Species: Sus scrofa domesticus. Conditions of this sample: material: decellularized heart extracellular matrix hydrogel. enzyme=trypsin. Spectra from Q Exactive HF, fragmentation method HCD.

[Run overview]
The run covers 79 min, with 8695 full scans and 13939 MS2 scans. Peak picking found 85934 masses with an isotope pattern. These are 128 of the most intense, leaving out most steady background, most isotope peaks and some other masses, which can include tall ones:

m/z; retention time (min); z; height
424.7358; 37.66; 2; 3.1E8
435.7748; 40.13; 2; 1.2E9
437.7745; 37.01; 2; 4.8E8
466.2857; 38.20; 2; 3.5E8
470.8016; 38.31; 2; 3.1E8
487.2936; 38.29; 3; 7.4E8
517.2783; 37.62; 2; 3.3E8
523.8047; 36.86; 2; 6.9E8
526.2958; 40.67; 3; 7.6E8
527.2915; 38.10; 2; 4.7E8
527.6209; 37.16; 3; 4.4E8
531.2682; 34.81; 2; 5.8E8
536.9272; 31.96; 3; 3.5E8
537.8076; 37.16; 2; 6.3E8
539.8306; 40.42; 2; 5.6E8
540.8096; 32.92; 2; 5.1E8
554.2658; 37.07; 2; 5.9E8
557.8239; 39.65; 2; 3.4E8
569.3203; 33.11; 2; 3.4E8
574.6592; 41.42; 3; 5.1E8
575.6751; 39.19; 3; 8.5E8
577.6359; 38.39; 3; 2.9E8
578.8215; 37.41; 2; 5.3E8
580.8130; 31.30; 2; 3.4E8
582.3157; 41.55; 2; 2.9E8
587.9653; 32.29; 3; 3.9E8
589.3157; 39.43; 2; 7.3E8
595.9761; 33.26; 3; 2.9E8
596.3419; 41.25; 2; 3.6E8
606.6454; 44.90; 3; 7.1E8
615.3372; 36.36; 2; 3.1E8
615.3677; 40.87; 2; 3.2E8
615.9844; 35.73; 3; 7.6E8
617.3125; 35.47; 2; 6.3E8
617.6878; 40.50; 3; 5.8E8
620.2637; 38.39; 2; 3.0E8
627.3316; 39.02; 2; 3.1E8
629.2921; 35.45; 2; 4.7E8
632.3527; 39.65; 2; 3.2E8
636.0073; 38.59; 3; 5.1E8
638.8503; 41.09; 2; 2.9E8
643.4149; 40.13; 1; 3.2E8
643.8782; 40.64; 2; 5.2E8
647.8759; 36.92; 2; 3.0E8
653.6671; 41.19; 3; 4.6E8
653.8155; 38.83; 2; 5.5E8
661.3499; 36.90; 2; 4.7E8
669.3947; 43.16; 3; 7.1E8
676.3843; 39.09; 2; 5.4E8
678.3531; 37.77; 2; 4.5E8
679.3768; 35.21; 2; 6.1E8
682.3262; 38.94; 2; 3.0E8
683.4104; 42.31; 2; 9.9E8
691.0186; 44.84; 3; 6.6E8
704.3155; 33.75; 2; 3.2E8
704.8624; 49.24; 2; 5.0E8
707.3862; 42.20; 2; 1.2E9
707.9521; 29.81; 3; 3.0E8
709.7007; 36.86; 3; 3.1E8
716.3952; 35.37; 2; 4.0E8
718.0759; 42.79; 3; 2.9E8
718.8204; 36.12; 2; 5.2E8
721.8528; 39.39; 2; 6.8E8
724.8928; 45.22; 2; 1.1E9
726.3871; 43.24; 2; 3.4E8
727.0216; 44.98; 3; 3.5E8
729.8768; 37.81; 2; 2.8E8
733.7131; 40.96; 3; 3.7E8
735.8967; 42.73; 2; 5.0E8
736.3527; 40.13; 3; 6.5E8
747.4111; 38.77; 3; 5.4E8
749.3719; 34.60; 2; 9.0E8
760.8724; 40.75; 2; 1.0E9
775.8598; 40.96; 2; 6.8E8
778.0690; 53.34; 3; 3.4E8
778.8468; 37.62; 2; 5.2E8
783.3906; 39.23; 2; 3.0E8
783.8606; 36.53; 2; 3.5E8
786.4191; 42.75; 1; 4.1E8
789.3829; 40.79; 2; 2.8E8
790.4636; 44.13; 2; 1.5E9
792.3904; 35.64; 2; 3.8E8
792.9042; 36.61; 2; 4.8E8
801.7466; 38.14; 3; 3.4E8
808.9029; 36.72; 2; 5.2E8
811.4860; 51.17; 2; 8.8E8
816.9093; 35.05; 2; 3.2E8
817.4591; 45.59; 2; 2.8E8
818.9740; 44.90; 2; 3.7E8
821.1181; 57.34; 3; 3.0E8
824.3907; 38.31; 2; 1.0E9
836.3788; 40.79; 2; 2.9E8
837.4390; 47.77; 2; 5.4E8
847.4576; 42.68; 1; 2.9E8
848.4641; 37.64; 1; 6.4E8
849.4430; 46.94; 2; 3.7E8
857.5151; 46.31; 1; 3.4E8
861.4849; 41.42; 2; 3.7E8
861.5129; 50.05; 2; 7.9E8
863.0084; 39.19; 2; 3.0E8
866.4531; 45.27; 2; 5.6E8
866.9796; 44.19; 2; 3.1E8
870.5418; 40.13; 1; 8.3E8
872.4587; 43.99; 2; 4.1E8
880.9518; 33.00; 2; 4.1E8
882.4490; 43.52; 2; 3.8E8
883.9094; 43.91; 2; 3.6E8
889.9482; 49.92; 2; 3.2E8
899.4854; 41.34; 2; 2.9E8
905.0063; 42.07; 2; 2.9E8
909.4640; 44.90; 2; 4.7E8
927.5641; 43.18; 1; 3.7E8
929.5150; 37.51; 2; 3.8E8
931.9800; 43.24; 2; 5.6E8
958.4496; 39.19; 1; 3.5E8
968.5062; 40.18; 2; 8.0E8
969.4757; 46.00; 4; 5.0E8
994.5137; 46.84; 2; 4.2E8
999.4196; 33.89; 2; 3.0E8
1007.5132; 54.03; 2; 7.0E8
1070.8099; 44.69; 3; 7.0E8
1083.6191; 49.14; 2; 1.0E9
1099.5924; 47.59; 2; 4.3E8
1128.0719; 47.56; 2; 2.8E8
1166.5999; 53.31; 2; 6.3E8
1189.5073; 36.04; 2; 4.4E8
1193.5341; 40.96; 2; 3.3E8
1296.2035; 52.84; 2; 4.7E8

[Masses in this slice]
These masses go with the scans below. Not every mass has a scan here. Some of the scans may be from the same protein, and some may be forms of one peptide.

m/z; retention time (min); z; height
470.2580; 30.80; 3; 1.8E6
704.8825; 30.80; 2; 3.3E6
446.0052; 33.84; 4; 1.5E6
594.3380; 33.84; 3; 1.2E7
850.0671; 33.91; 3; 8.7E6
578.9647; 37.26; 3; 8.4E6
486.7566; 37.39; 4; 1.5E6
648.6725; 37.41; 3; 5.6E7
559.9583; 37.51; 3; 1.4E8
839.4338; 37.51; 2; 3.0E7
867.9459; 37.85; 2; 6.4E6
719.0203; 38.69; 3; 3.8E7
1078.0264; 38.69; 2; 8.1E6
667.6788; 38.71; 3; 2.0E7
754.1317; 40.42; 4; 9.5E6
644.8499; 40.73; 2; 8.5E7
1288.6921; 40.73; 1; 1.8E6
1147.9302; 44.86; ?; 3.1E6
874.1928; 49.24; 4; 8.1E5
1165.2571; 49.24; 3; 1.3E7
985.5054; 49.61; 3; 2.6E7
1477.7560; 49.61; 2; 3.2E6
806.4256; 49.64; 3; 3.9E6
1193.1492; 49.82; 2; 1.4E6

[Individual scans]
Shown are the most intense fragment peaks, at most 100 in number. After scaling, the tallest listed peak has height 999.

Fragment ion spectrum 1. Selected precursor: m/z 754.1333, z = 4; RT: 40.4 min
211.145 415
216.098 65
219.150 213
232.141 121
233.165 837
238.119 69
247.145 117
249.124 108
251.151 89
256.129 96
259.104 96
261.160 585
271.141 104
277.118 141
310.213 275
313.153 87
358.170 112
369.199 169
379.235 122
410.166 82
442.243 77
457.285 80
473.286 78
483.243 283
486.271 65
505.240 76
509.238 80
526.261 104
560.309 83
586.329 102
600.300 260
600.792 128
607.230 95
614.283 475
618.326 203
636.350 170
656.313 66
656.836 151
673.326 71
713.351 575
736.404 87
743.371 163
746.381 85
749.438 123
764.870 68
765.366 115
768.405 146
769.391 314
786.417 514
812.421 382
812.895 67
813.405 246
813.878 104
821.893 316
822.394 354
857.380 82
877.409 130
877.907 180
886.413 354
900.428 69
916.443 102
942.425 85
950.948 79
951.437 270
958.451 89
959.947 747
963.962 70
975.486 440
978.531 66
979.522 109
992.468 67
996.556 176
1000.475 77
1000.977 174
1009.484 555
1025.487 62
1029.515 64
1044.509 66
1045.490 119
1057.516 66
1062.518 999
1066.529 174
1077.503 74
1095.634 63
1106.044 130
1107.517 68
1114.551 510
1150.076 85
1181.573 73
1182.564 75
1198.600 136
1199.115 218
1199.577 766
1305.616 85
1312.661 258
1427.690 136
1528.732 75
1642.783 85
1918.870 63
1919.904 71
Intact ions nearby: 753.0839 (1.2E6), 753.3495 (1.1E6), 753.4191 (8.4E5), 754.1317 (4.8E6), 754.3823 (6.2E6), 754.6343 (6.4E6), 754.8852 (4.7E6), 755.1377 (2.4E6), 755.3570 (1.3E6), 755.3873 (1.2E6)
Top hit: IFVGNSPAPIVFENTDLHSYVVMNHGR (firm)
Protein: Nidogen-1 (A0A8D0Z7S0)
Assigned peaks:
211.145 → internal-PI
216.098 → internal-NT
219.150 → internal-FV-CO
232.141 → y2
233.165 → a2
238.119 → internal-SPA-H2O
247.145 → internal-FV
249.124 → internal-FE-CO
251.151 → internal-LH
256.129 → internal-SPA
259.104 → internal-GNS
261.160 → b2
271.141 → internal-VGN
277.118 → internal-FE
310.213 → internal-PIV
358.170 → internal-VGNS
369.199 → y3
379.235 → internal-PAPI
457.285 → internal-PIVF
483.243 → y4
586.329 → internal-PIVFE
614.283 → y5
618.326 → b6
656.836 → y11 2+
673.326 → y17 3+
713.351 → y6
743.371 → y19 3+
764.870 → y13 2+
765.366 → y13 2+ iso1
768.405 → b8-H2O
769.391 → b8-NH3
786.417 → b8
812.421 → y7
812.895 → y14-H2O 2+
821.893 → y14 2+
822.394 → y14 2+ iso1
877.409 → y15-H2O 2+
877.907 → y15-NH3 2+
886.413 → y15 2+
950.948 → y16-H2O 2+
951.437 → y16-NH3 2+
958.451 → y8-NH3
959.947 → y16 2+
975.486 → y8
979.522 → b10-NH3
996.556 → b10
1000.475 → y17-H2O 2+
1000.977 → y17-NH3 2+
1009.484 → y17 2+
1044.509 → y9-H2O
1045.490 → y9-NH3
1057.516 → y18-NH3 2+
1062.518 → y9
1095.634 → b11
1106.044 → y19-NH3 2+
1114.551 → y19 2+
1150.076 → y20 2+
1181.573 → y10-H2O
1198.600 → y21 2+
1199.577 → y10
1312.661 → y11
1427.690 → y12
1528.732 → y13
1642.783 → y14

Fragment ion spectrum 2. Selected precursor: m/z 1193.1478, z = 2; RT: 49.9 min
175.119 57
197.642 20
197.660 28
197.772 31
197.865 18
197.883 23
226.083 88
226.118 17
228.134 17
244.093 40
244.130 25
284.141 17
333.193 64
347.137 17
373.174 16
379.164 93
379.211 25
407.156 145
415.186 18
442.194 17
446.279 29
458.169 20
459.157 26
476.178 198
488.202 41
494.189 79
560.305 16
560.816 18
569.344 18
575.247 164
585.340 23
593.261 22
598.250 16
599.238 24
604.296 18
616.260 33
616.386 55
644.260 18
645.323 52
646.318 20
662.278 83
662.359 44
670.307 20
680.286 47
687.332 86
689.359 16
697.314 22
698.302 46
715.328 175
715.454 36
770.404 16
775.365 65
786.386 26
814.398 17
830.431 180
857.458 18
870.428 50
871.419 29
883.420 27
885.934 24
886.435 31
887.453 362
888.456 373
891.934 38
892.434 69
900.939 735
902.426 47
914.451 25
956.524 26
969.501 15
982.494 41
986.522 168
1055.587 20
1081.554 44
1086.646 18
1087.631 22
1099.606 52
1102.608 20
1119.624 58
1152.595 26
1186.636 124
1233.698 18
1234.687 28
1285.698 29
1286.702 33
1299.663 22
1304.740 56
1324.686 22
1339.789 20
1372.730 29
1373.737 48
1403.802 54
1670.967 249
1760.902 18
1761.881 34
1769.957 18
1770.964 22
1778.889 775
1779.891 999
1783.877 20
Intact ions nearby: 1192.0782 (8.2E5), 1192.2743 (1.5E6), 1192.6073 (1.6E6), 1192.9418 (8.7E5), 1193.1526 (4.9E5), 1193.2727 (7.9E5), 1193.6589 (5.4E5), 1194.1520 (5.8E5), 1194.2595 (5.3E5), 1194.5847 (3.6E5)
Top hit: KDEDQVPAVVAFSQGVVGLIWK (firm)
Protein: Nidogen-1 (A0A8D0Z7S0)
Assigned peaks:
226.118 → b2-H2O
244.130 → b2
333.193 → y2
373.174 → b3
446.279 → y3
488.202 → b4
598.250 → b5-H2O
599.238 → b5-NH3
616.260 → b5
616.386 → y5
687.332 → a6
697.314 → b6-H2O
698.302 → b6-NH3
715.328 → b6
715.454 → y6
786.386 → b15 2+
883.420 → b8
982.494 → b9
1081.554 → b10
1086.646 → y10
1152.595 → b11
1233.698 → y11
1299.663 → b12
1304.740 → y12
1403.802 → y13
1670.967 → y16

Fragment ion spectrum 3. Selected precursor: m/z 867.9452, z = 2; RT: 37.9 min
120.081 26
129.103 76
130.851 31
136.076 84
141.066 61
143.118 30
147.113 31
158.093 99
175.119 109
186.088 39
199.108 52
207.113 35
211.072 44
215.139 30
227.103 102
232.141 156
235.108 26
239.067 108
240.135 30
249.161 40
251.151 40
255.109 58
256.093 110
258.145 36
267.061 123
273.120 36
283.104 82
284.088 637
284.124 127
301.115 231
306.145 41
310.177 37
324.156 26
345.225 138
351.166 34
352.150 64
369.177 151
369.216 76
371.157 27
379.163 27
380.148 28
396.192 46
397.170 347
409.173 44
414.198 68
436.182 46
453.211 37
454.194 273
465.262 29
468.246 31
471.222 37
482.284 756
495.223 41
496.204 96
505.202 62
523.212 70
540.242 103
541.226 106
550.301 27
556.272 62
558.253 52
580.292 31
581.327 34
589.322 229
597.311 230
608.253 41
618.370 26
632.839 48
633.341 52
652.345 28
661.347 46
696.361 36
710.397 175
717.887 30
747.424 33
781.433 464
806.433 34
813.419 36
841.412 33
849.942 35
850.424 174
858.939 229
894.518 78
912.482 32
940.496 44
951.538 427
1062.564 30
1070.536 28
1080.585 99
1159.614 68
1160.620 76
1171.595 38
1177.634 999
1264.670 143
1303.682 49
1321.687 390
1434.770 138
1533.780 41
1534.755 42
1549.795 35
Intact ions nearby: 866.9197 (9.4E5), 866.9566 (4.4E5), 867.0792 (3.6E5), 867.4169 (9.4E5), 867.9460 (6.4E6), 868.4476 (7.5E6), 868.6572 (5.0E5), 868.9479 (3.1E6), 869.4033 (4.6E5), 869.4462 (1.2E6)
Top hit: [Carbamidomethyl]-QDLGSPEGIALDHLGR (speculative); QD[Carbamidomethyl]LGSPEGIALDHLGR (speculative)
These differ only in where the modification sits.
Protein: Nidogen-1 (A0A8D0Z7S0), if the peptide is right
Assigned peaks, taking the likeliest candidate:
158.093 → a1
175.119 → y1
186.088 → b1
199.108 → internal-PE-CO
227.103 → internal-PE
232.141 → y2
240.135 → internal-LGS-H2O
251.151 → internal-HL
258.145 → internal-LGS
273.120 → a2
283.104 → b2-H2O
284.088 → b2-NH3
284.124 → internal-PEG
301.115 → b2
345.225 → y3
371.157 → internal-GSPE
396.192 → b3-H2O
397.170 → b3-NH3
414.198 → b3
453.211 → b4-H2O
454.194 → b4-NH3
465.262 → y4-NH3
468.246 → internal-PEGIA
471.222 → b4
482.284 → y4
540.242 → b5-H2O
541.226 → b5-NH3
558.253 → b5
581.327 → internal-PEGIAL
589.322 → y11 2+
597.311 → y5
632.839 → y12 2+
633.341 → y12 2+ iso1
652.345 → y13-H2O 2+
661.347 → y13 2+
710.397 → y6
717.887 → y14 2+
781.433 → y7
858.939 → precursor-H2O 2+
894.518 → y8
951.538 → y9
1062.564 → y10-H2O
1080.585 → y10
1159.614 → y11-H2O
1160.620 → y11-H2O iso1
1177.634 → y11
1264.670 → y12
1303.682 → y13-H2O
1321.687 → y13
1434.770 → y14
1549.795 → y15

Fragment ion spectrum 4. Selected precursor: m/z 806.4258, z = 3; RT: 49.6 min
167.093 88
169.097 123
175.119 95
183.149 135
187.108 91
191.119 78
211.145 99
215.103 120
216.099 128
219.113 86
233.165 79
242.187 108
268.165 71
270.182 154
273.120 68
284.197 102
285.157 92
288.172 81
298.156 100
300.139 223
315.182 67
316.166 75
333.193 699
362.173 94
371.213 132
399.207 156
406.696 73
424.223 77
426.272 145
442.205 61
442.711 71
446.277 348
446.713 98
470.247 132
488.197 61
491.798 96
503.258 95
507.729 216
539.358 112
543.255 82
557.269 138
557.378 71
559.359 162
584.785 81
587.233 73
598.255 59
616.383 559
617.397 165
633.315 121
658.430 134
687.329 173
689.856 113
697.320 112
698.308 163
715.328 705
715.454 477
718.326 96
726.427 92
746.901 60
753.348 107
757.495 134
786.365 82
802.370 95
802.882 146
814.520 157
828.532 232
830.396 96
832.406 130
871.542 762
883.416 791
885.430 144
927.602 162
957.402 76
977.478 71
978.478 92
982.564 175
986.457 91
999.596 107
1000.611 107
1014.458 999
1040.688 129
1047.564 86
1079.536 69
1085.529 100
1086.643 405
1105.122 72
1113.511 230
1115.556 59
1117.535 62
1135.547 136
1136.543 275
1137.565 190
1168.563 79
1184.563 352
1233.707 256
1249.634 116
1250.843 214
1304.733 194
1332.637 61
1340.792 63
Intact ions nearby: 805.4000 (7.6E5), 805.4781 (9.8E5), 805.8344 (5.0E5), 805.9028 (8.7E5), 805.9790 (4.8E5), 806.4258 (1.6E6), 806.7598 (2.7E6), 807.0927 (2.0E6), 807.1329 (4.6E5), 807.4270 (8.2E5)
Top hit: KDEDQVPAMVAFSQGVVGLIWK (firm)
Protein: a variant or close relative of Nidogen-1 (A0A8D0Z7S0)
Assigned peaks:
169.097 → internal-PA
191.119 → internal-AF-CO
216.099 → internal-SQ
219.113 → internal-AF
268.165 → internal-VPA
270.182 → internal-VGL
273.120 → internal-SQG
284.197 → internal-GLI
285.157 → internal-QGV
300.139 → internal-PAM
315.182 → y2-H2O
316.166 → y2-NH3
333.193 → y2
399.207 → internal-VPAM
406.696 → b7 2+
442.205 → b8 2+
446.277 → y3
470.247 → internal-PAMVA
488.197 → b4
491.798 → y9-NH3 2+
507.729 → b9 2+
557.269 → b10 2+
559.359 → y4
598.255 → b5-H2O
616.383 → y5
687.329 → a6
697.320 → b6-H2O
698.308 → b6-NH3
715.328 → b6
715.454 → y6
802.370 → b15 2+
814.520 → y7
871.542 → y8
883.416 → b8
977.478 → b19-H2O 2+
982.564 → y9-NH3
986.457 → a9
999.596 → y9
1014.458 → b9
1085.529 → a10
1086.643 → y10
1113.511 → b10
1184.563 → b11
1233.707 → y11
1304.733 → y12

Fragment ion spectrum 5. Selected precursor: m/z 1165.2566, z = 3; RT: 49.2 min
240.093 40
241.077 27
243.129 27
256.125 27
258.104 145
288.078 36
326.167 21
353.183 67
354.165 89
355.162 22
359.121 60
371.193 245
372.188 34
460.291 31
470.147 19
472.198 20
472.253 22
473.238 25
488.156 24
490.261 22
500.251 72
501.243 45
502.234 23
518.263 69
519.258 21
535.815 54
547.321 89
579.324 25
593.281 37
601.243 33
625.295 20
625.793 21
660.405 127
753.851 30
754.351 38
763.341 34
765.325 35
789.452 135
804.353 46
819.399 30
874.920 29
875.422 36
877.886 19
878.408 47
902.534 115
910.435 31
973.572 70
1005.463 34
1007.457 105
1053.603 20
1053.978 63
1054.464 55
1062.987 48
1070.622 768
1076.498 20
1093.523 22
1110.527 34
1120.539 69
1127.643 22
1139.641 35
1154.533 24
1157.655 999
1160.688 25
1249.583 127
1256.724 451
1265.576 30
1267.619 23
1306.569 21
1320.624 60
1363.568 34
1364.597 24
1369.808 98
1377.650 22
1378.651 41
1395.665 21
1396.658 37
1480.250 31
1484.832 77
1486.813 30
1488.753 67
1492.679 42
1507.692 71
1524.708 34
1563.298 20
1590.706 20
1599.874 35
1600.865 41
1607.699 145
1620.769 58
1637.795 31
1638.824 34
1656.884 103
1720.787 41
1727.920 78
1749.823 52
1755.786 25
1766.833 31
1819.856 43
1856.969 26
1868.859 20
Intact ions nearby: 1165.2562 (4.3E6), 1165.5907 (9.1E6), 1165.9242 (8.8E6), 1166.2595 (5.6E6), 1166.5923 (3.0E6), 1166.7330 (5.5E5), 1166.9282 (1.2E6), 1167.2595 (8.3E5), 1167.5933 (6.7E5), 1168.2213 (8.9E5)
Top hit: QELFPFGPGHGDLELEAGDDLVSPALELSTALR (firm)
Protein: Nidogen-1 (A0A8D0Z7S0)
Assigned peaks:
258.104 → b2
353.183 → b3-H2O
354.165 → b3-NH3
359.121 → internal-AGDD
371.193 → b3
460.291 → y4
500.251 → b4-H2O
501.243 → b4-NH3
518.263 → b4
535.815 → y10 2+
547.321 → y5
579.324 → y11 2+
593.281 → internal-PFGPGH
660.405 → y6
753.851 → b14-H2O 2+
754.351 → b14-NH3 2+
789.452 → y7
819.399 → b7
874.920 → b16-H2O 2+
875.422 → b16-NH3 2+
902.534 → y8
910.435 → b17-H2O 2+
973.572 → y9
1005.463 → b19 2+
1053.603 → y10-NH3
1053.978 → b20-H2O 2+
1054.464 → b20-NH3 2+
1062.987 → b20 2+
1070.622 → y10
1093.523 → b10-NH3
1110.527 → b10
1139.641 → y11-H2O
1157.655 → y11
1256.724 → y12
1265.576 → b12-NH3
1369.808 → y13
1377.650 → b13-H2O
1378.651 → b13-NH3
1395.665 → b13
1480.250 → y29-NH3 2+
1484.832 → y14
1488.753 → y29 2+
1507.692 → b14-NH3
1524.708 → b14
1599.874 → y15
1600.865 → y15 iso1
1620.769 → b15-NH3
1637.795 → b15
1656.884 → y16
1727.920 → y17
1749.823 → b16-NH3
1766.833 → b16
1819.856 → b17-H2O
1856.969 → y18

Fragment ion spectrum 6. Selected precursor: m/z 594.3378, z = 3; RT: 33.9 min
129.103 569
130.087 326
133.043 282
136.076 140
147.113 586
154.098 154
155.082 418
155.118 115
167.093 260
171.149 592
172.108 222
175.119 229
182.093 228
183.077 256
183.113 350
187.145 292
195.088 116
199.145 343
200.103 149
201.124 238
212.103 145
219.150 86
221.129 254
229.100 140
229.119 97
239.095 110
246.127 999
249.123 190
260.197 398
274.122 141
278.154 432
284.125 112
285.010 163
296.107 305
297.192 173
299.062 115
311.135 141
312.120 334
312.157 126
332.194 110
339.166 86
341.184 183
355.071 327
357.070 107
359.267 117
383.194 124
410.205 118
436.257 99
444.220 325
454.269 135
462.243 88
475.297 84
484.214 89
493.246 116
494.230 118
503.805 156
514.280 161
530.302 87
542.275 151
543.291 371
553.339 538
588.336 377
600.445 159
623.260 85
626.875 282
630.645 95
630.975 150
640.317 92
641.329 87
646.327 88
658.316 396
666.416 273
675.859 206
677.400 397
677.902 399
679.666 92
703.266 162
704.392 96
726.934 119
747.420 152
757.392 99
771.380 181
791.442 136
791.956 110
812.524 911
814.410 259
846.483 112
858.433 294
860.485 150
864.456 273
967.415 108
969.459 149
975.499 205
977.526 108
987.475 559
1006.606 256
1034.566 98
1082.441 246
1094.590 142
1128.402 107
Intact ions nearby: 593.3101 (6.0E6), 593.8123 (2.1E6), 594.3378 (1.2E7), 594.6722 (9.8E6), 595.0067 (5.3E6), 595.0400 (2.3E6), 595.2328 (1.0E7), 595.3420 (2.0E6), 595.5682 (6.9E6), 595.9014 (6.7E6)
Top hit: QAEVTFVGHPDKLVIK (firm)
Protein: Nidogen-1 (A0A8D0Z7S0)
Assigned peaks:
129.103 → y1-H2O
130.087 → y1-NH3
147.113 → y1
172.108 → a2
182.093 → b2-H2O
183.077 → b2-NH3
200.103 → b2
260.197 → y2
311.135 → b3-H2O
312.120 → b3-NH3
341.184 → internal-PDK
359.267 → y3
410.205 → b4-H2O
454.269 → internal-PDKL
475.297 → y8 2+
503.805 → y9 2+
553.339 → y10 2+
588.336 → precursor-H2O 3+
600.445 → y5
626.875 → y11 2+
646.327 → b12-H2O 2+
658.316 → b6-H2O
666.416 → internal-PDKLVI
677.400 → y12 2+
677.902 → y12 2+ iso1
726.934 → y13 2+
757.392 → b7-H2O
812.524 → y7
814.410 → b8-H2O
1006.606 → y9
Looks chimeric with: VVESLDVGPDR (2+, m/z 593.31): y1 175.119, b2 199.145, y4 444.220, y5 543.291, y8 858.433, y9 987.475

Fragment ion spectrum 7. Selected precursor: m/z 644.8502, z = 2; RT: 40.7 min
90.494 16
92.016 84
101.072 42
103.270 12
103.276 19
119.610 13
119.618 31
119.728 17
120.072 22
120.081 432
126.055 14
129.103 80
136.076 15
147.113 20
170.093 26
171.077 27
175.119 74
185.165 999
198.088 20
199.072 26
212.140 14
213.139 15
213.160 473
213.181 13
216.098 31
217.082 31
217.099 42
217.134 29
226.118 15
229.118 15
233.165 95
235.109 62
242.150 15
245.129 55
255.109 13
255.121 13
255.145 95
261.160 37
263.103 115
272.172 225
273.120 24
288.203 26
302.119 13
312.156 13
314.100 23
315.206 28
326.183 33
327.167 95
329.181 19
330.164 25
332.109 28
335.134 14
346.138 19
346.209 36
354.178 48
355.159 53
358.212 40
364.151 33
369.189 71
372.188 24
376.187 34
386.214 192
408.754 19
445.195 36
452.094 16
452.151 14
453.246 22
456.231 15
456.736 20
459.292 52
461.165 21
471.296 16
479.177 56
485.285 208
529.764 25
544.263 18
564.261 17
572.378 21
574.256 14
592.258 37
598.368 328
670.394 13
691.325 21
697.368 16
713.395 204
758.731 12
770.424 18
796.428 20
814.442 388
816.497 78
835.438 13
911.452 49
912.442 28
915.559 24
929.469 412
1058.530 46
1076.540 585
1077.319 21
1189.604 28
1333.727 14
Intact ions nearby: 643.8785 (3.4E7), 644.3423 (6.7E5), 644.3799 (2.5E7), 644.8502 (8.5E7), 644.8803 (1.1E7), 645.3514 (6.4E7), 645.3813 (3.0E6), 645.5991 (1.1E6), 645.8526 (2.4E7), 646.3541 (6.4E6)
Top hit: VLFDTDLVNPR (firm)
Protein: Nidogen-1 (A0A8D0Z7S0)
Assigned peaks:
120.081 → immonium F
175.119 → y1
185.165 → a2
199.072 → internal-DT-H2O
213.160 → b2
217.082 → internal-DT
229.118 → internal-DL
233.165 → internal-LF-CO
235.109 → internal-FD-CO
255.145 → y2-NH3
261.160 → internal-LF
263.103 → internal-FD
272.172 → y2
312.156 → internal-TDL-H2O
314.100 → internal-DTD-H2O
330.164 → internal-TDL
332.109 → internal-DTD
346.138 → internal-FDT-H2O
364.151 → internal-FDT
369.189 → y3-NH3
376.187 → internal-LFD
386.214 → y3
445.195 → internal-DTDL
456.231 → y8-H2O 2+
479.177 → internal-FDTD
485.285 → y4
529.764 → y9-H2O 2+
598.368 → y5
691.325 → b6
713.395 → y6
796.428 → y7-H2O
814.442 → y7
911.452 → y8-H2O
912.442 → y8-NH3
929.469 → y8
1058.530 → y9-H2O
1076.540 → y9
Looks chimeric with: QSGVVPFILQAK (2+, m/z 643.88): y1 147.113, b2 216.098, b3 273.120, y3 346.209, b4 372.188, y4 459.292, y5 572.378, y7 816.497

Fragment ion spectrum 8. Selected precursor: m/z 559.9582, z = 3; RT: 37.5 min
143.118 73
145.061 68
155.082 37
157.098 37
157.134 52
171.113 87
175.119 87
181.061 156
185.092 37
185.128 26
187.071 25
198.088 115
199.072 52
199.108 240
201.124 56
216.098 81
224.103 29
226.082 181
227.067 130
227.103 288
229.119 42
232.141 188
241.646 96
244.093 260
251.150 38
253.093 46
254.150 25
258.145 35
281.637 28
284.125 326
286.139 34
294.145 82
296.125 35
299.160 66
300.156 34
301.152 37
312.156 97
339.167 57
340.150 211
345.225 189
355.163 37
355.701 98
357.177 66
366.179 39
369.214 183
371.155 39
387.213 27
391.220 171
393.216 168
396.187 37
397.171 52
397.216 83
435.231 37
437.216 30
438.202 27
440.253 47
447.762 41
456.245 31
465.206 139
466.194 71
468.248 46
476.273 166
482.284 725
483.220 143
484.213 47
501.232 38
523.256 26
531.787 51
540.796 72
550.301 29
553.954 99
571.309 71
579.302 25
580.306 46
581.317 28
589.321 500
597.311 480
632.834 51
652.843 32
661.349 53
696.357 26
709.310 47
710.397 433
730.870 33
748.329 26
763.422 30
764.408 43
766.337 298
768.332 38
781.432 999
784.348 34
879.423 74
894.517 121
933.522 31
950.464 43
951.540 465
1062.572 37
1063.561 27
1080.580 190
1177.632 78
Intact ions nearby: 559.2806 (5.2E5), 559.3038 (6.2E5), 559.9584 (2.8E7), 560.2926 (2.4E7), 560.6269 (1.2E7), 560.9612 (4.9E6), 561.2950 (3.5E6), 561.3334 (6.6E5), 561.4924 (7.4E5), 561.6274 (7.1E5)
Top hit: QDLGSPEGIALDHLGR (firm)
Protein: Nidogen-1 (A0A8D0Z7S0)
Assigned peaks:
143.118 → internal-LG-CO
145.061 → internal-GS
157.098 → internal-SP-CO
157.134 → internal-IA-CO
171.113 → internal-LG
175.119 → y1
185.092 → internal-SP
185.128 → internal-IA
187.071 → internal-EG
199.108 → internal-PE-CO
201.124 → internal-DL-CO
216.098 → a2
226.082 → b2-H2O
227.067 → b2-NH3
227.103 → internal-PE
229.119 → internal-DL
232.141 → y2
241.646 → y4 2+
244.093 → b2
251.150 → internal-HL
253.093 → internal-DH
258.145 → internal-LGS
284.125 → internal-PEG
286.139 → internal-DLG
299.160 → y5 2+
300.156 → internal-EGI
339.167 → b3-H2O
340.150 → b3-NH3
345.225 → y3
355.701 → y6 2+
357.177 → b3
366.179 → internal-LDH
371.155 → internal-GSPE
391.220 → y7 2+
396.187 → b4-H2O
397.171 → b4-NH3
437.216 → internal-ALDH
447.762 → y8 2+
468.248 → internal-PEGIA
476.273 → y9 2+
482.284 → y4
483.220 → b5-H2O
501.232 → b5
531.787 → y10-H2O 2+
540.796 → y10 2+
553.954 → precursor-H2O 3+
579.302 → y5-H2O
589.321 → y11 2+
597.311 → y5
632.834 → y12 2+
661.349 → y13 2+
709.310 → b7-H2O
710.397 → y6
763.422 → y7-H2O
764.408 → y7-NH3
766.337 → b8-H2O
781.432 → y7
784.348 → b8
879.423 → b9-H2O
894.517 → y8
933.522 → y9-H2O
950.464 → b10-H2O
951.540 → y9
1062.572 → y10-H2O
1080.580 → y10
1177.632 → y11

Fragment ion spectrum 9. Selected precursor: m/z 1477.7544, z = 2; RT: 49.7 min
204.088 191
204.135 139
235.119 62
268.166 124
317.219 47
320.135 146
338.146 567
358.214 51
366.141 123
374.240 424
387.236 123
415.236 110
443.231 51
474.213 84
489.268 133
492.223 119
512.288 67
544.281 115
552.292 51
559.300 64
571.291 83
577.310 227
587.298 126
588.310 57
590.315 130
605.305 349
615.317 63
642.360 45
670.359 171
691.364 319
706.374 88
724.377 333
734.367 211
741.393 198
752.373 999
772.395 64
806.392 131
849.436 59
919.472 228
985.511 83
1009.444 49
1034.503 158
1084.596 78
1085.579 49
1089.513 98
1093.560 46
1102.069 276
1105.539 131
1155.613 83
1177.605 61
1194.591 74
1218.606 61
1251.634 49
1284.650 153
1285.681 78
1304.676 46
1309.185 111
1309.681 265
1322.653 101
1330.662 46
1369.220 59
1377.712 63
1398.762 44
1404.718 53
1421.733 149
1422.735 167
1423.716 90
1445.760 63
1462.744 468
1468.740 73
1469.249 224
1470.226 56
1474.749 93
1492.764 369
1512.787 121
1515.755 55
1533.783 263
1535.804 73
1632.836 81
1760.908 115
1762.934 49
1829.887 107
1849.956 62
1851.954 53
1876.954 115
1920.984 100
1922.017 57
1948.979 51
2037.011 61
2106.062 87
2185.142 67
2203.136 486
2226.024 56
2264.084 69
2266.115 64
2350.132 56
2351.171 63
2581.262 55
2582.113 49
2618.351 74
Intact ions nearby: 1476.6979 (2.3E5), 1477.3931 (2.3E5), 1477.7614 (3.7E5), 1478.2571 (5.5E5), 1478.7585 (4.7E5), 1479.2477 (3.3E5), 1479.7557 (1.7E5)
Top hit: EAHPGLFPPTFGAVAPFLADLDTTDGLGK (firm)
Protein: Nidogen-1 (A0A8D0Z7S0)
Assigned peaks:
204.135 → y2
235.119 → internal-HP
268.166 → internal-PGL
317.219 → y3
320.135 → b3-H2O
338.146 → b3
358.214 → internal-LFP
374.240 → y4
415.236 → internal-PGLF
443.231 → internal-FPPT
474.213 → b5-H2O
489.268 → y5
492.223 → b5
512.288 → internal-PGLFP
544.281 → internal-PFLAD
571.291 → internal-PPTFGA
577.310 → a6
587.298 → b6-H2O
590.315 → y6
605.305 → b6
691.364 → y7
724.377 → a7
734.367 → b7-H2O
752.373 → b7
806.392 → y8
849.436 → b8
919.472 → y9
1034.503 → y10
1093.560 → y22-NH3 2+
1102.069 → y22 2+
1105.539 → y11
1194.591 → b11
1309.185 → y26 2+
1309.681 → y26 2+ iso1
1322.653 → b13
1377.712 → y27 2+
1421.733 → b14
1422.735 → b14 iso1
1462.744 → y14
1468.740 → precursor-H2O 2+
1469.249 → precursor-NH3 2+
1474.749 → b15-H2O
1492.764 → b15
1515.755 → y15-H2O
1533.783 → y15
1632.836 → y16
1760.908 → y18
1849.956 → b18
1920.984 → b19
2106.062 → y21
2185.142 → y22-H2O
2203.136 → y22
2581.262 → b25

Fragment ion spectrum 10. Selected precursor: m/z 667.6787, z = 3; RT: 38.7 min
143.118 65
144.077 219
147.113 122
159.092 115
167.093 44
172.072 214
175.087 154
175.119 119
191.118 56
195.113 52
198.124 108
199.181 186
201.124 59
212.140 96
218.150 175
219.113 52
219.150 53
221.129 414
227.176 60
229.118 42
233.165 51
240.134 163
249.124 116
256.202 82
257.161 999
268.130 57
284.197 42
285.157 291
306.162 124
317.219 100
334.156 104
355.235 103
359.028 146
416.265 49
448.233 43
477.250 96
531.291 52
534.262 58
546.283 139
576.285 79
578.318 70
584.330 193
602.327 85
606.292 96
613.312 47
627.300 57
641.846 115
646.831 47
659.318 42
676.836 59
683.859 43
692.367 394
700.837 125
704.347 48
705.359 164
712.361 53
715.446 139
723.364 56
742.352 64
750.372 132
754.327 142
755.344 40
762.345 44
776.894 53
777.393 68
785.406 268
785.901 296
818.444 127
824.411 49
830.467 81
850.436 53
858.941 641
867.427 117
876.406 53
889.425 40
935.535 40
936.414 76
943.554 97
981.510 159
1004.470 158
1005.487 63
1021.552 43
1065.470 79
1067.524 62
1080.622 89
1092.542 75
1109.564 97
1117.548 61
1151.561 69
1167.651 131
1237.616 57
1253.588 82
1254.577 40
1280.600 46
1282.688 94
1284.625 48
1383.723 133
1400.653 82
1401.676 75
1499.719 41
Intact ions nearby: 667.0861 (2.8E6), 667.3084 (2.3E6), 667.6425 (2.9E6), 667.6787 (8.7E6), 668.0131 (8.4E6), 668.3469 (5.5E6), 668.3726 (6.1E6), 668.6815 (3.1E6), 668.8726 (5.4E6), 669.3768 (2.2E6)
Top hit: [Carbamidomethyl]-NIFWTDSHLDRIEVAK (good)
Protein: Nidogen-1 (A0A8D0Z7S0)
Assigned peaks:
144.077 → a1
147.113 → y1
159.092 → immonium W
172.072 → b1
201.124 → y2-NH3
218.150 → y2
229.118 → internal-LD
257.161 → a2
268.130 → b2-NH3
285.157 → b2
306.162 → internal-FW-CO
317.219 → y3
334.156 → internal-FW
584.330 → y10 2+
641.846 → y11 2+
683.859 → y12-NH3 2+
692.367 → y12 2+
715.446 → y6
776.894 → y13-NH3 2+
777.393 → y13-NH3 2+ iso1
785.406 → y13 2+
785.901 → y13 2+ iso1
830.467 → y7
850.436 → y14-NH3 2+
858.941 → y14 2+
943.554 → y8
1080.622 → y9
1167.651 → y10
1282.688 → y11
1383.723 → y12

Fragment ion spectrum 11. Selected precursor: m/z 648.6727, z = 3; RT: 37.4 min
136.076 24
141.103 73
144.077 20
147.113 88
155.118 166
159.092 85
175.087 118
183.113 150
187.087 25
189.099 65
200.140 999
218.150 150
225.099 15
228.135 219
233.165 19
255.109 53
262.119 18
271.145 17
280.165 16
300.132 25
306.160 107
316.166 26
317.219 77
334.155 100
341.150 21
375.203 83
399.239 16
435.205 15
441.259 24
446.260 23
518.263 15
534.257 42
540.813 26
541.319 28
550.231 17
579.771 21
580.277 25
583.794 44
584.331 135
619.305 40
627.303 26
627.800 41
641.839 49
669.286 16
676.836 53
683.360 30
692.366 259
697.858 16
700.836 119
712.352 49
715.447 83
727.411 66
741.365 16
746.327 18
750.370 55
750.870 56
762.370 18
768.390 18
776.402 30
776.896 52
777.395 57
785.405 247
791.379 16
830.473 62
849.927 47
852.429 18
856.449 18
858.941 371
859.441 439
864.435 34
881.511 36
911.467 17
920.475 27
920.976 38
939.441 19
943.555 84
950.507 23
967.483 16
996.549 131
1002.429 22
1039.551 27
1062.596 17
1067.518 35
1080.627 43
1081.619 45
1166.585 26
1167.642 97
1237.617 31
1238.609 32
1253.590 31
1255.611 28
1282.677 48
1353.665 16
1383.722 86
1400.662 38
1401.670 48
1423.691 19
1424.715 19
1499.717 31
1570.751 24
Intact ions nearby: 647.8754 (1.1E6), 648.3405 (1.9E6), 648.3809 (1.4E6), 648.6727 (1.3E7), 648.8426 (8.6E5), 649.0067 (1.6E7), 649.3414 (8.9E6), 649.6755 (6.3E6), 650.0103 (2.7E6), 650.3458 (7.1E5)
Compared with scan 10, the neutral mass is about 57.02 Da lighter. Shared peaks include that scan's y10, y10 2+, y11, y11 2+, y12, y12 2+, y13 2+ and y14 2+. Shifted by that mass: scan 10's b2 to 228.135.
Top hit: NIFWTDSHLDRIEVAK (firm)
Protein: Nidogen-1 (A0A8D0Z7S0)
Assigned peaks:
147.113 → y1
159.092 → immonium W
200.140 → a2
218.150 → y2
225.099 → internal-SH
228.135 → b2
306.160 → internal-FW-CO
317.219 → y3
334.155 → internal-FW
375.203 → b3
435.205 → internal-FWT
446.260 → y4
540.813 → y9 2+
541.319 → y9 2+ iso1
550.231 → internal-FWTD
584.331 → y10 2+
641.839 → y11 2+
683.360 → y12-H2O 2+
692.366 → y12 2+
715.447 → y6
741.365 → b12-NH3 2+
776.402 → y13-H2O 2+
776.896 → y13-NH3 2+
777.395 → y13-NH3 2+ iso1
785.405 → y13 2+
830.473 → y7
849.927 → y14-H2O 2+
858.941 → y14 2+
859.441 → y14 2+ iso1
943.555 → y8
1080.627 → y9
1167.642 → y10
1282.677 → y11
1383.722 → y12

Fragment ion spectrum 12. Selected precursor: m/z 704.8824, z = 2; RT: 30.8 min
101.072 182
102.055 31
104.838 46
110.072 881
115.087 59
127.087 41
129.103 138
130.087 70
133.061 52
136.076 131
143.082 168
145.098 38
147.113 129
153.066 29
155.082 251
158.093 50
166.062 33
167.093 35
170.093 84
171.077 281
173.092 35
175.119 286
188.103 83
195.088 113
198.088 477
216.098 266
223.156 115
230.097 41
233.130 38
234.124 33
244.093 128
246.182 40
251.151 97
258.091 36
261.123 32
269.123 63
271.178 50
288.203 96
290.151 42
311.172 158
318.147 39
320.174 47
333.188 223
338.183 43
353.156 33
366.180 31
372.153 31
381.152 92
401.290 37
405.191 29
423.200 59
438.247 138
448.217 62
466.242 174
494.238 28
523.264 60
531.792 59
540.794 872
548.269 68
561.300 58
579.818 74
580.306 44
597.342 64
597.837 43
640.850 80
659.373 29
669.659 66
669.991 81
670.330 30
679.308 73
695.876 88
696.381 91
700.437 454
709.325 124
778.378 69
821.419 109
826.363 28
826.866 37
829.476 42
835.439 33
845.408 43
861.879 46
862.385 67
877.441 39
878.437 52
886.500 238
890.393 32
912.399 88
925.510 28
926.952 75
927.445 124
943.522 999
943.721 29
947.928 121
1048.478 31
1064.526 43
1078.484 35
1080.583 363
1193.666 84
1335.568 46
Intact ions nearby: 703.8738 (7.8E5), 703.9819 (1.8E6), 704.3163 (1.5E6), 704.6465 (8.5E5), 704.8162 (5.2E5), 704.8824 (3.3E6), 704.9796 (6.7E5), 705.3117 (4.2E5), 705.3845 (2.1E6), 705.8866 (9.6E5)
Top hit: [Carbamidomethyl]-ASLHGGEPTTILR (good)
Protein: Nidogen-1 (A0A8D0Z7S0)
Assigned peaks:
101.072 → a1
102.055 → immonium E
110.072 → immonium H
158.093 → y1-NH3
167.093 → internal-HG-CO
175.119 → y1
188.103 → a2
195.088 → internal-HG
198.088 → b2-H2O
216.098 → b2
223.156 → internal-LH-CO
244.093 → internal-GGE
251.151 → internal-LH
271.178 → y2-NH3
288.203 → y2
311.172 → b3-H2O
320.174 → internal-SLH-H2O
338.183 → internal-SLH
381.152 → internal-HGGE
401.290 → y3
438.247 → a4
466.242 → b4
523.264 → b5
531.792 → y10-H2O 2+
540.794 → y10 2+
597.342 → y11 2+
640.850 → y12 2+
695.876 → precursor-H2O 2+
696.381 → precursor-H2O 2+ iso1
700.437 → y6
709.325 → b7
829.476 → y7
886.500 → y8
925.510 → y9-H2O
943.522 → y9
1080.583 → y10
1193.666 → y11

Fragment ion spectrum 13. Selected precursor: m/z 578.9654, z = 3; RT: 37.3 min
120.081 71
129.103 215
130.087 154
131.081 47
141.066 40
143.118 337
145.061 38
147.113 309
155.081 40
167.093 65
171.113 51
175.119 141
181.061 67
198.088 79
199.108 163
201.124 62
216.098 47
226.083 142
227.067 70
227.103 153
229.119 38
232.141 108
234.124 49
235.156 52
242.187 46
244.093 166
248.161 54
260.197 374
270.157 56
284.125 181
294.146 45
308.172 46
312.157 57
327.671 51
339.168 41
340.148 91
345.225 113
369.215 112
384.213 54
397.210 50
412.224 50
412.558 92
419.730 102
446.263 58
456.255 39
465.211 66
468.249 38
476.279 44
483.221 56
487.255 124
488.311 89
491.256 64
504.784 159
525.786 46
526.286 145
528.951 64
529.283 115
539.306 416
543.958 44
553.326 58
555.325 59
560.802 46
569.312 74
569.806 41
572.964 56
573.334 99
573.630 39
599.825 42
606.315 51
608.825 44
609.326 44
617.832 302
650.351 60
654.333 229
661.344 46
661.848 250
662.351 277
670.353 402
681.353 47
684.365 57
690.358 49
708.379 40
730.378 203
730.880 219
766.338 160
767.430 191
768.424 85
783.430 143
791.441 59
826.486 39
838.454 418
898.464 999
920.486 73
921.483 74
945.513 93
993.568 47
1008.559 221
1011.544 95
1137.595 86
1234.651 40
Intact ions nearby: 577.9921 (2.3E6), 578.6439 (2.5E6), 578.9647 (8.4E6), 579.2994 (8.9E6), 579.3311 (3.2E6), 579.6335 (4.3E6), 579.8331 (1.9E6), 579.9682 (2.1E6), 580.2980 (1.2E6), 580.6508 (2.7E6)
Relative to scan 8, this peptide measures about 57.02 Da heavier. Recurring here: scan 8's b2, y1, y2 and y3. Moved by the same mass, divided by the ion's charge: that scan's y4 to 539.306, y4 2+ to 270.157, y5 to 654.333, y5 2+ to 327.671, y6 2+ to 384.213.
Top hit: QDLGSPEGIALDH[Carbamidomethyl]LGR (good)
Protein: Nidogen-1 (A0A8D0Z7S0)
Assigned peaks:
175.119 → y1
216.098 → a2
226.083 → b2-H2O
227.067 → b2-NH3
232.141 → y2
244.093 → b2
270.157 → y4 2+
284.125 → internal-PEG
327.671 → y5 2+
339.168 → b3-H2O
340.148 → b3-NH3
345.225 → y3
384.213 → y6 2+
397.210 → internal-PEGI
419.730 → y7 2+
468.249 → internal-PEGIA
476.279 → y8 2+
483.221 → b5-H2O
504.784 → y9 2+
539.306 → y4
569.312 → y10 2+
572.964 → precursor-H2O 3+
608.825 → y11-H2O 2+
609.326 → y11-H2O 2+ iso1
617.832 → y11 2+
654.333 → y5
661.344 → y12 2+
681.353 → y13-NH3 2+
766.338 → b8-H2O
838.454 → y7
1008.559 → y9
1137.595 → y10
1234.651 → y11

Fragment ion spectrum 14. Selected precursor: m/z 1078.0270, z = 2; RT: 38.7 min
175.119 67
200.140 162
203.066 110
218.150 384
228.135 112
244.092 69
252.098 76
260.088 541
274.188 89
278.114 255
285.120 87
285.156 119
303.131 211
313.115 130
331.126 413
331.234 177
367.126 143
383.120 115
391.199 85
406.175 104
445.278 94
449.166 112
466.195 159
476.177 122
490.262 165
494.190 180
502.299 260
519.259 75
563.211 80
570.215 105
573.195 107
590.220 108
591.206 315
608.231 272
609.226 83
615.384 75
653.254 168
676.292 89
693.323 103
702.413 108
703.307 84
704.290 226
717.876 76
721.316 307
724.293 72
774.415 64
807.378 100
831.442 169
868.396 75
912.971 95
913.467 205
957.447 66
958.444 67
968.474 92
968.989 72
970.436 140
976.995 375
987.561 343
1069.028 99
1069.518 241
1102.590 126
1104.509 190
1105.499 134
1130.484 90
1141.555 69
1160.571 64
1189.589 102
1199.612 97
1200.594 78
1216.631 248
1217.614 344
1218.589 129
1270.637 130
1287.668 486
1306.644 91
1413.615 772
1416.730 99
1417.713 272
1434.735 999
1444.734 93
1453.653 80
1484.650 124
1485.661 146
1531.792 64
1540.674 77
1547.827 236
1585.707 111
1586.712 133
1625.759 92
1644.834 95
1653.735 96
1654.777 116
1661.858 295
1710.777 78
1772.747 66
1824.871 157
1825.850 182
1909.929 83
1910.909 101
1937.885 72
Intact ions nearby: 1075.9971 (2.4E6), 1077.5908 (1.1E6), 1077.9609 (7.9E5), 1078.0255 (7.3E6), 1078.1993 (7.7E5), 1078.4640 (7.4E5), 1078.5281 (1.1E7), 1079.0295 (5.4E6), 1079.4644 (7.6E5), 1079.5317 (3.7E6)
Top hit: SDGAYNIFANDRESLGNLAK (firm)
Protein: Nidogen-1 (A0A8D0Z7S0)
Assigned peaks:
200.140 → y2-H2O
203.066 → b2
218.150 → y2
228.135 → internal-NI
244.092 → internal-DGA
260.088 → b3
278.114 → internal-YN
285.156 → internal-LGN
303.131 → a4
313.115 → b4-H2O
331.126 → b4
331.234 → y3
391.199 → internal-YNI
406.175 → internal-GAYN
445.278 → y4
466.195 → a5
476.177 → b5-H2O
494.190 → b5
502.299 → y5
590.220 → b6-H2O
591.206 → b6-NH3
608.231 → b6
615.384 → y6
693.323 → a7
702.413 → y7
703.307 → b7-H2O
704.290 → b7-NH3
717.876 → y13 2+
721.316 → b7
774.415 → y14 2+
868.396 → b8
912.971 → y16 2+
913.467 → y16 2+ iso1
968.474 → y18-NH3 2+
976.995 → y18 2+
987.561 → y9
1069.028 → precursor-H2O 2+
1069.518 → precursor-NH3 2+
1102.590 → y10
1199.612 → y11-NH3
1216.631 → y11
1270.637 → y12-NH3
1287.668 → y12
1416.730 → y13-H2O
1417.713 → y13-NH3
1434.735 → y13
1453.653 → b13
1540.674 → b14
1547.827 → y14
1625.759 → a15
1644.834 → y15-NH3
1653.735 → b15
1661.858 → y15
1710.777 → b16
1937.885 → b18

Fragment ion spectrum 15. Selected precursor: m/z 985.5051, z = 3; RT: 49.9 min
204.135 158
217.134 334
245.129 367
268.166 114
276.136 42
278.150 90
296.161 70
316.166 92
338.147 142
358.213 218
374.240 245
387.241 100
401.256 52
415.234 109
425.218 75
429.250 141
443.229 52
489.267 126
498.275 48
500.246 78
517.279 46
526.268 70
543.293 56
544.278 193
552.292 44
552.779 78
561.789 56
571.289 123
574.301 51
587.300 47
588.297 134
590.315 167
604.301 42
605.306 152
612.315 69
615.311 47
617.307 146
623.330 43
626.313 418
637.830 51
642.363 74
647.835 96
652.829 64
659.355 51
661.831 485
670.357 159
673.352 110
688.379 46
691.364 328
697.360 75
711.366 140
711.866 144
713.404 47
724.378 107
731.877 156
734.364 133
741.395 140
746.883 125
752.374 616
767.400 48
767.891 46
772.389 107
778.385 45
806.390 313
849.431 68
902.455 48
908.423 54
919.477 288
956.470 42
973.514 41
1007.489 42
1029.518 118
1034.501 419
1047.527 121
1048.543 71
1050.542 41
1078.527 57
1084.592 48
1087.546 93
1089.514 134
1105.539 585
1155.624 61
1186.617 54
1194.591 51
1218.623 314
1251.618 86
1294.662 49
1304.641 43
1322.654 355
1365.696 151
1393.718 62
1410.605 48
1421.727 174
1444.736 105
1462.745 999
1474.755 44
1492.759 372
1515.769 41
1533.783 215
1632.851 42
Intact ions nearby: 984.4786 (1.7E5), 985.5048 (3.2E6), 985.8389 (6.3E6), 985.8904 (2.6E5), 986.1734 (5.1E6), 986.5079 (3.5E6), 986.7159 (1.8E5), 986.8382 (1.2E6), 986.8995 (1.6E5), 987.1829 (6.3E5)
The same neutral mass as scan 9, in a different charge state and at about the same time. Recurring here: that scan's y7, y8, y9, y10, y11, y14, y15 and y16.
Top hit: EAHPGLFPPTFGAVAPFLADLDTTDGLGK (firm)
Protein: Nidogen-1 (A0A8D0Z7S0)
Assigned peaks:
204.135 → y2
217.134 → internal-FP-CO
245.129 → internal-FP
268.166 → internal-PGL
276.136 → internal-FGA
278.150 → internal-PPT-H2O
296.161 → internal-PPT
316.166 → internal-APF
338.147 → b3
358.213 → internal-LFP
374.240 → y4
415.234 → internal-PGLF
425.218 → b8 2+
429.250 → internal-APFL
443.229 → internal-FPPT
489.267 → y5
544.278 → internal-PFLAD
571.289 → internal-PPTFGA
587.300 → b6-H2O
590.315 → y6
605.306 → b6
617.307 → b12-H2O 2+
626.313 → b12 2+
652.829 → b13-H2O 2+
661.831 → b13 2+
673.352 → y7-H2O
691.364 → y7
711.366 → b14 2+
711.866 → b14 2+ iso1
724.378 → a7
731.877 → y14 2+
734.364 → b7-H2O
746.883 → b15 2+
752.374 → b7
767.400 → y15 2+
806.390 → y8
849.431 → b8
902.455 → y9-NH3
919.477 → y9
1029.518 → b10-H2O
1034.501 → y10
1047.527 → b10
1105.539 → y11
1194.591 → b11
1218.623 → y12
1251.618 → b12
1294.662 → a13
1304.641 → b13-H2O
1322.654 → b13
1365.696 → y13
1421.727 → b14
1444.736 → y14-H2O
1462.745 → y14
1474.755 → b15-H2O
1492.759 → b15
1515.769 → y15-H2O
1533.783 → y15
1632.851 → y16

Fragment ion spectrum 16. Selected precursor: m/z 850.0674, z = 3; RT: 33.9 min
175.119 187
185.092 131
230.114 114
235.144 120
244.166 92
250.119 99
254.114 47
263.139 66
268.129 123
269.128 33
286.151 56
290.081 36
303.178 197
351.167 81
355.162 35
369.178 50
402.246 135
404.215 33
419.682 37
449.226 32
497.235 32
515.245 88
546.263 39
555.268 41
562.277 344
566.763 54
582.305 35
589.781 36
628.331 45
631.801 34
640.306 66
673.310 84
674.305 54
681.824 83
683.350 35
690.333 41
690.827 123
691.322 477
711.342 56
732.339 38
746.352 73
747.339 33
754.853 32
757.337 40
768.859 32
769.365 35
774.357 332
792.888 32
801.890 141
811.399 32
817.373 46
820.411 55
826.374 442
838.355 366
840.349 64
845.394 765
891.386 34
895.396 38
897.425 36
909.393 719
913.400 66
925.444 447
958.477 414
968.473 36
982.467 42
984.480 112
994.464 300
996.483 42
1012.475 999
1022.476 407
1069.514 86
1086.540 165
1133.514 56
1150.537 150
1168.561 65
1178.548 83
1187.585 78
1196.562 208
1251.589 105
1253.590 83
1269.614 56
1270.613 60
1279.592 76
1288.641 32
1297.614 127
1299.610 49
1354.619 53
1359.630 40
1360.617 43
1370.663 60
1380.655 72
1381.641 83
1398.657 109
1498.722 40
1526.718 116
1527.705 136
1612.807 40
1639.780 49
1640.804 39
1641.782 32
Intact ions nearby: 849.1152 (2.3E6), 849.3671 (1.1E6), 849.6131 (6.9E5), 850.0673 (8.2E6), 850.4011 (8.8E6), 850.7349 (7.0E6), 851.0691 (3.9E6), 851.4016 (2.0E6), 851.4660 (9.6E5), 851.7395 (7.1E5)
Top hit: VYYREDVSPSTTQLAM[Oxidation]EC[Carbamidomethyl]VQR (firm)
Protein: Nidogen-1 (A0A8D0Z7S0)
Assigned peaks:
175.119 → y1
185.092 → internal-SP
230.114 → internal-TQ
235.144 → a2
263.139 → b2
286.151 → y2-NH3
290.081 → internal-EC[Carbamidomethyl]
303.178 → y2
402.246 → y3
419.682 → y6 2+
515.245 → internal-PSTTQ
546.263 → b9-H2O 2+
555.268 → b9 2+
562.277 → y4
566.763 → y9-H2O 2+
582.305 → b4
589.781 → b10-H2O 2+
628.331 → internal-PSTTQL
640.306 → b11-H2O 2+
673.310 → y5-H2O
683.350 → a5
690.827 → b12-H2O 2+
691.322 → y5
711.342 → b5
754.853 → b13-H2O 2+
768.859 → y13 2+
769.365 → y13 2+ iso1
774.357 → y6-CH4SO
811.399 → b14-H2O 2+
820.411 → b14 2+
826.374 → b6
838.355 → y6
845.394 → y7-CH4SO
891.386 → y7-H2O
909.393 → y7
925.444 → b7
958.477 → y8-CH4SO
984.480 → a8
994.464 → b8-H2O
1012.475 → b8
1022.476 → y8
1086.540 → y9-CH4SO
1133.514 → y9-NH3
1150.537 → y9
1168.561 → a10
1178.548 → b10-H2O
1187.585 → y10-CH4SO
1196.562 → b10
1251.589 → y10
1269.614 → a11
1270.613 → a11 iso1
1279.592 → b11-H2O
1288.641 → y11-CH4SO
1297.614 → b11
1370.663 → a12
1380.655 → b12-H2O
1381.641 → b12-NH3
1398.657 → b12
1498.722 → a13
1526.718 → b13

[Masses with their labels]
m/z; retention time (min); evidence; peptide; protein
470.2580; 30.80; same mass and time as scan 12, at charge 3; [Carbamidomethyl]-ASLHGGEPTTILR; Nidogen-1 (A0A8D0Z7S0)
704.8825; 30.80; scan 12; [Carbamidomethyl]-ASLHGGEPTTILR; Nidogen-1 (A0A8D0Z7S0)
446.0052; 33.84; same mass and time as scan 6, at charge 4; QAEVTFVGHPDKLVIK; Nidogen-1 (A0A8D0Z7S0)
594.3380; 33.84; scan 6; QAEVTFVGHPDKLVIK; Nidogen-1 (A0A8D0Z7S0)
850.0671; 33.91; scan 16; VYYREDVSPSTTQLAM[Oxidation]EC[Carbamidomethyl]VQR; Nidogen-1 (A0A8D0Z7S0)
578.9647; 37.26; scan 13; QDLGSPEGIALDH[Carbamidomethyl]LGR; Nidogen-1 (A0A8D0Z7S0)
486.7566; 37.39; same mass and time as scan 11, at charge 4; NIFWTDSHLDRIEVAK; Nidogen-1 (A0A8D0Z7S0)
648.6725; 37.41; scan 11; NIFWTDSHLDRIEVAK; Nidogen-1 (A0A8D0Z7S0)
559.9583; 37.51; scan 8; QDLGSPEGIALDHLGR; Nidogen-1 (A0A8D0Z7S0)
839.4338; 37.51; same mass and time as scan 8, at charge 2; QDLGSPEGIALDHLGR; Nidogen-1 (A0A8D0Z7S0)
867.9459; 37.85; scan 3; [Carbamidomethyl]-QDLGSPEGIALDHLGR (only a guess); Nidogen-1 (A0A8D0Z7S0), if the peptide is right
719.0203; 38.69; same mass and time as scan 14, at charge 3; SDGAYNIFANDRESLGNLAK; Nidogen-1 (A0A8D0Z7S0)
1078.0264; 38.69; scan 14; SDGAYNIFANDRESLGNLAK; Nidogen-1 (A0A8D0Z7S0)
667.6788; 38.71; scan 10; [Carbamidomethyl]-NIFWTDSHLDRIEVAK; Nidogen-1 (A0A8D0Z7S0)
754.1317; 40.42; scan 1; IFVGNSPAPIVFENTDLHSYVVMNHGR; Nidogen-1 (A0A8D0Z7S0)
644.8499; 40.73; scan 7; VLFDTDLVNPR; Nidogen-1 (A0A8D0Z7S0)
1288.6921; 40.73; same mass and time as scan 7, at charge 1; VLFDTDLVNPR; Nidogen-1 (A0A8D0Z7S0)
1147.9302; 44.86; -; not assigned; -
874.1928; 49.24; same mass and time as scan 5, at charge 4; QELFPFGPGHGDLELEAGDDLVSPALELSTALR; Nidogen-1 (A0A8D0Z7S0)
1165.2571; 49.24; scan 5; QELFPFGPGHGDLELEAGDDLVSPALELSTALR; Nidogen-1 (A0A8D0Z7S0)
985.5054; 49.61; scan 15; EAHPGLFPPTFGAVAPFLADLDTTDGLGK; Nidogen-1 (A0A8D0Z7S0)
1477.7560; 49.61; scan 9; EAHPGLFPPTFGAVAPFLADLDTTDGLGK; Nidogen-1 (A0A8D0Z7S0)
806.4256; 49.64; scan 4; KDEDQVPAMVAFSQGVVGLIWK; a variant or close relative of Nidogen-1 (A0A8D0Z7S0)
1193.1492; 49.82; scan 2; KDEDQVPAVVAFSQGVVGLIWK; Nidogen-1 (A0A8D0Z7S0)

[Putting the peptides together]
- Scans 1, 2, 4, 5, 6, 7, 8, 9, 10, 11, 12, 13, 14, 15 and 16: 12 peptides of Nidogen-1 (A0A8D0Z7S0) or of its close relatives. Scan 3 may belong here too.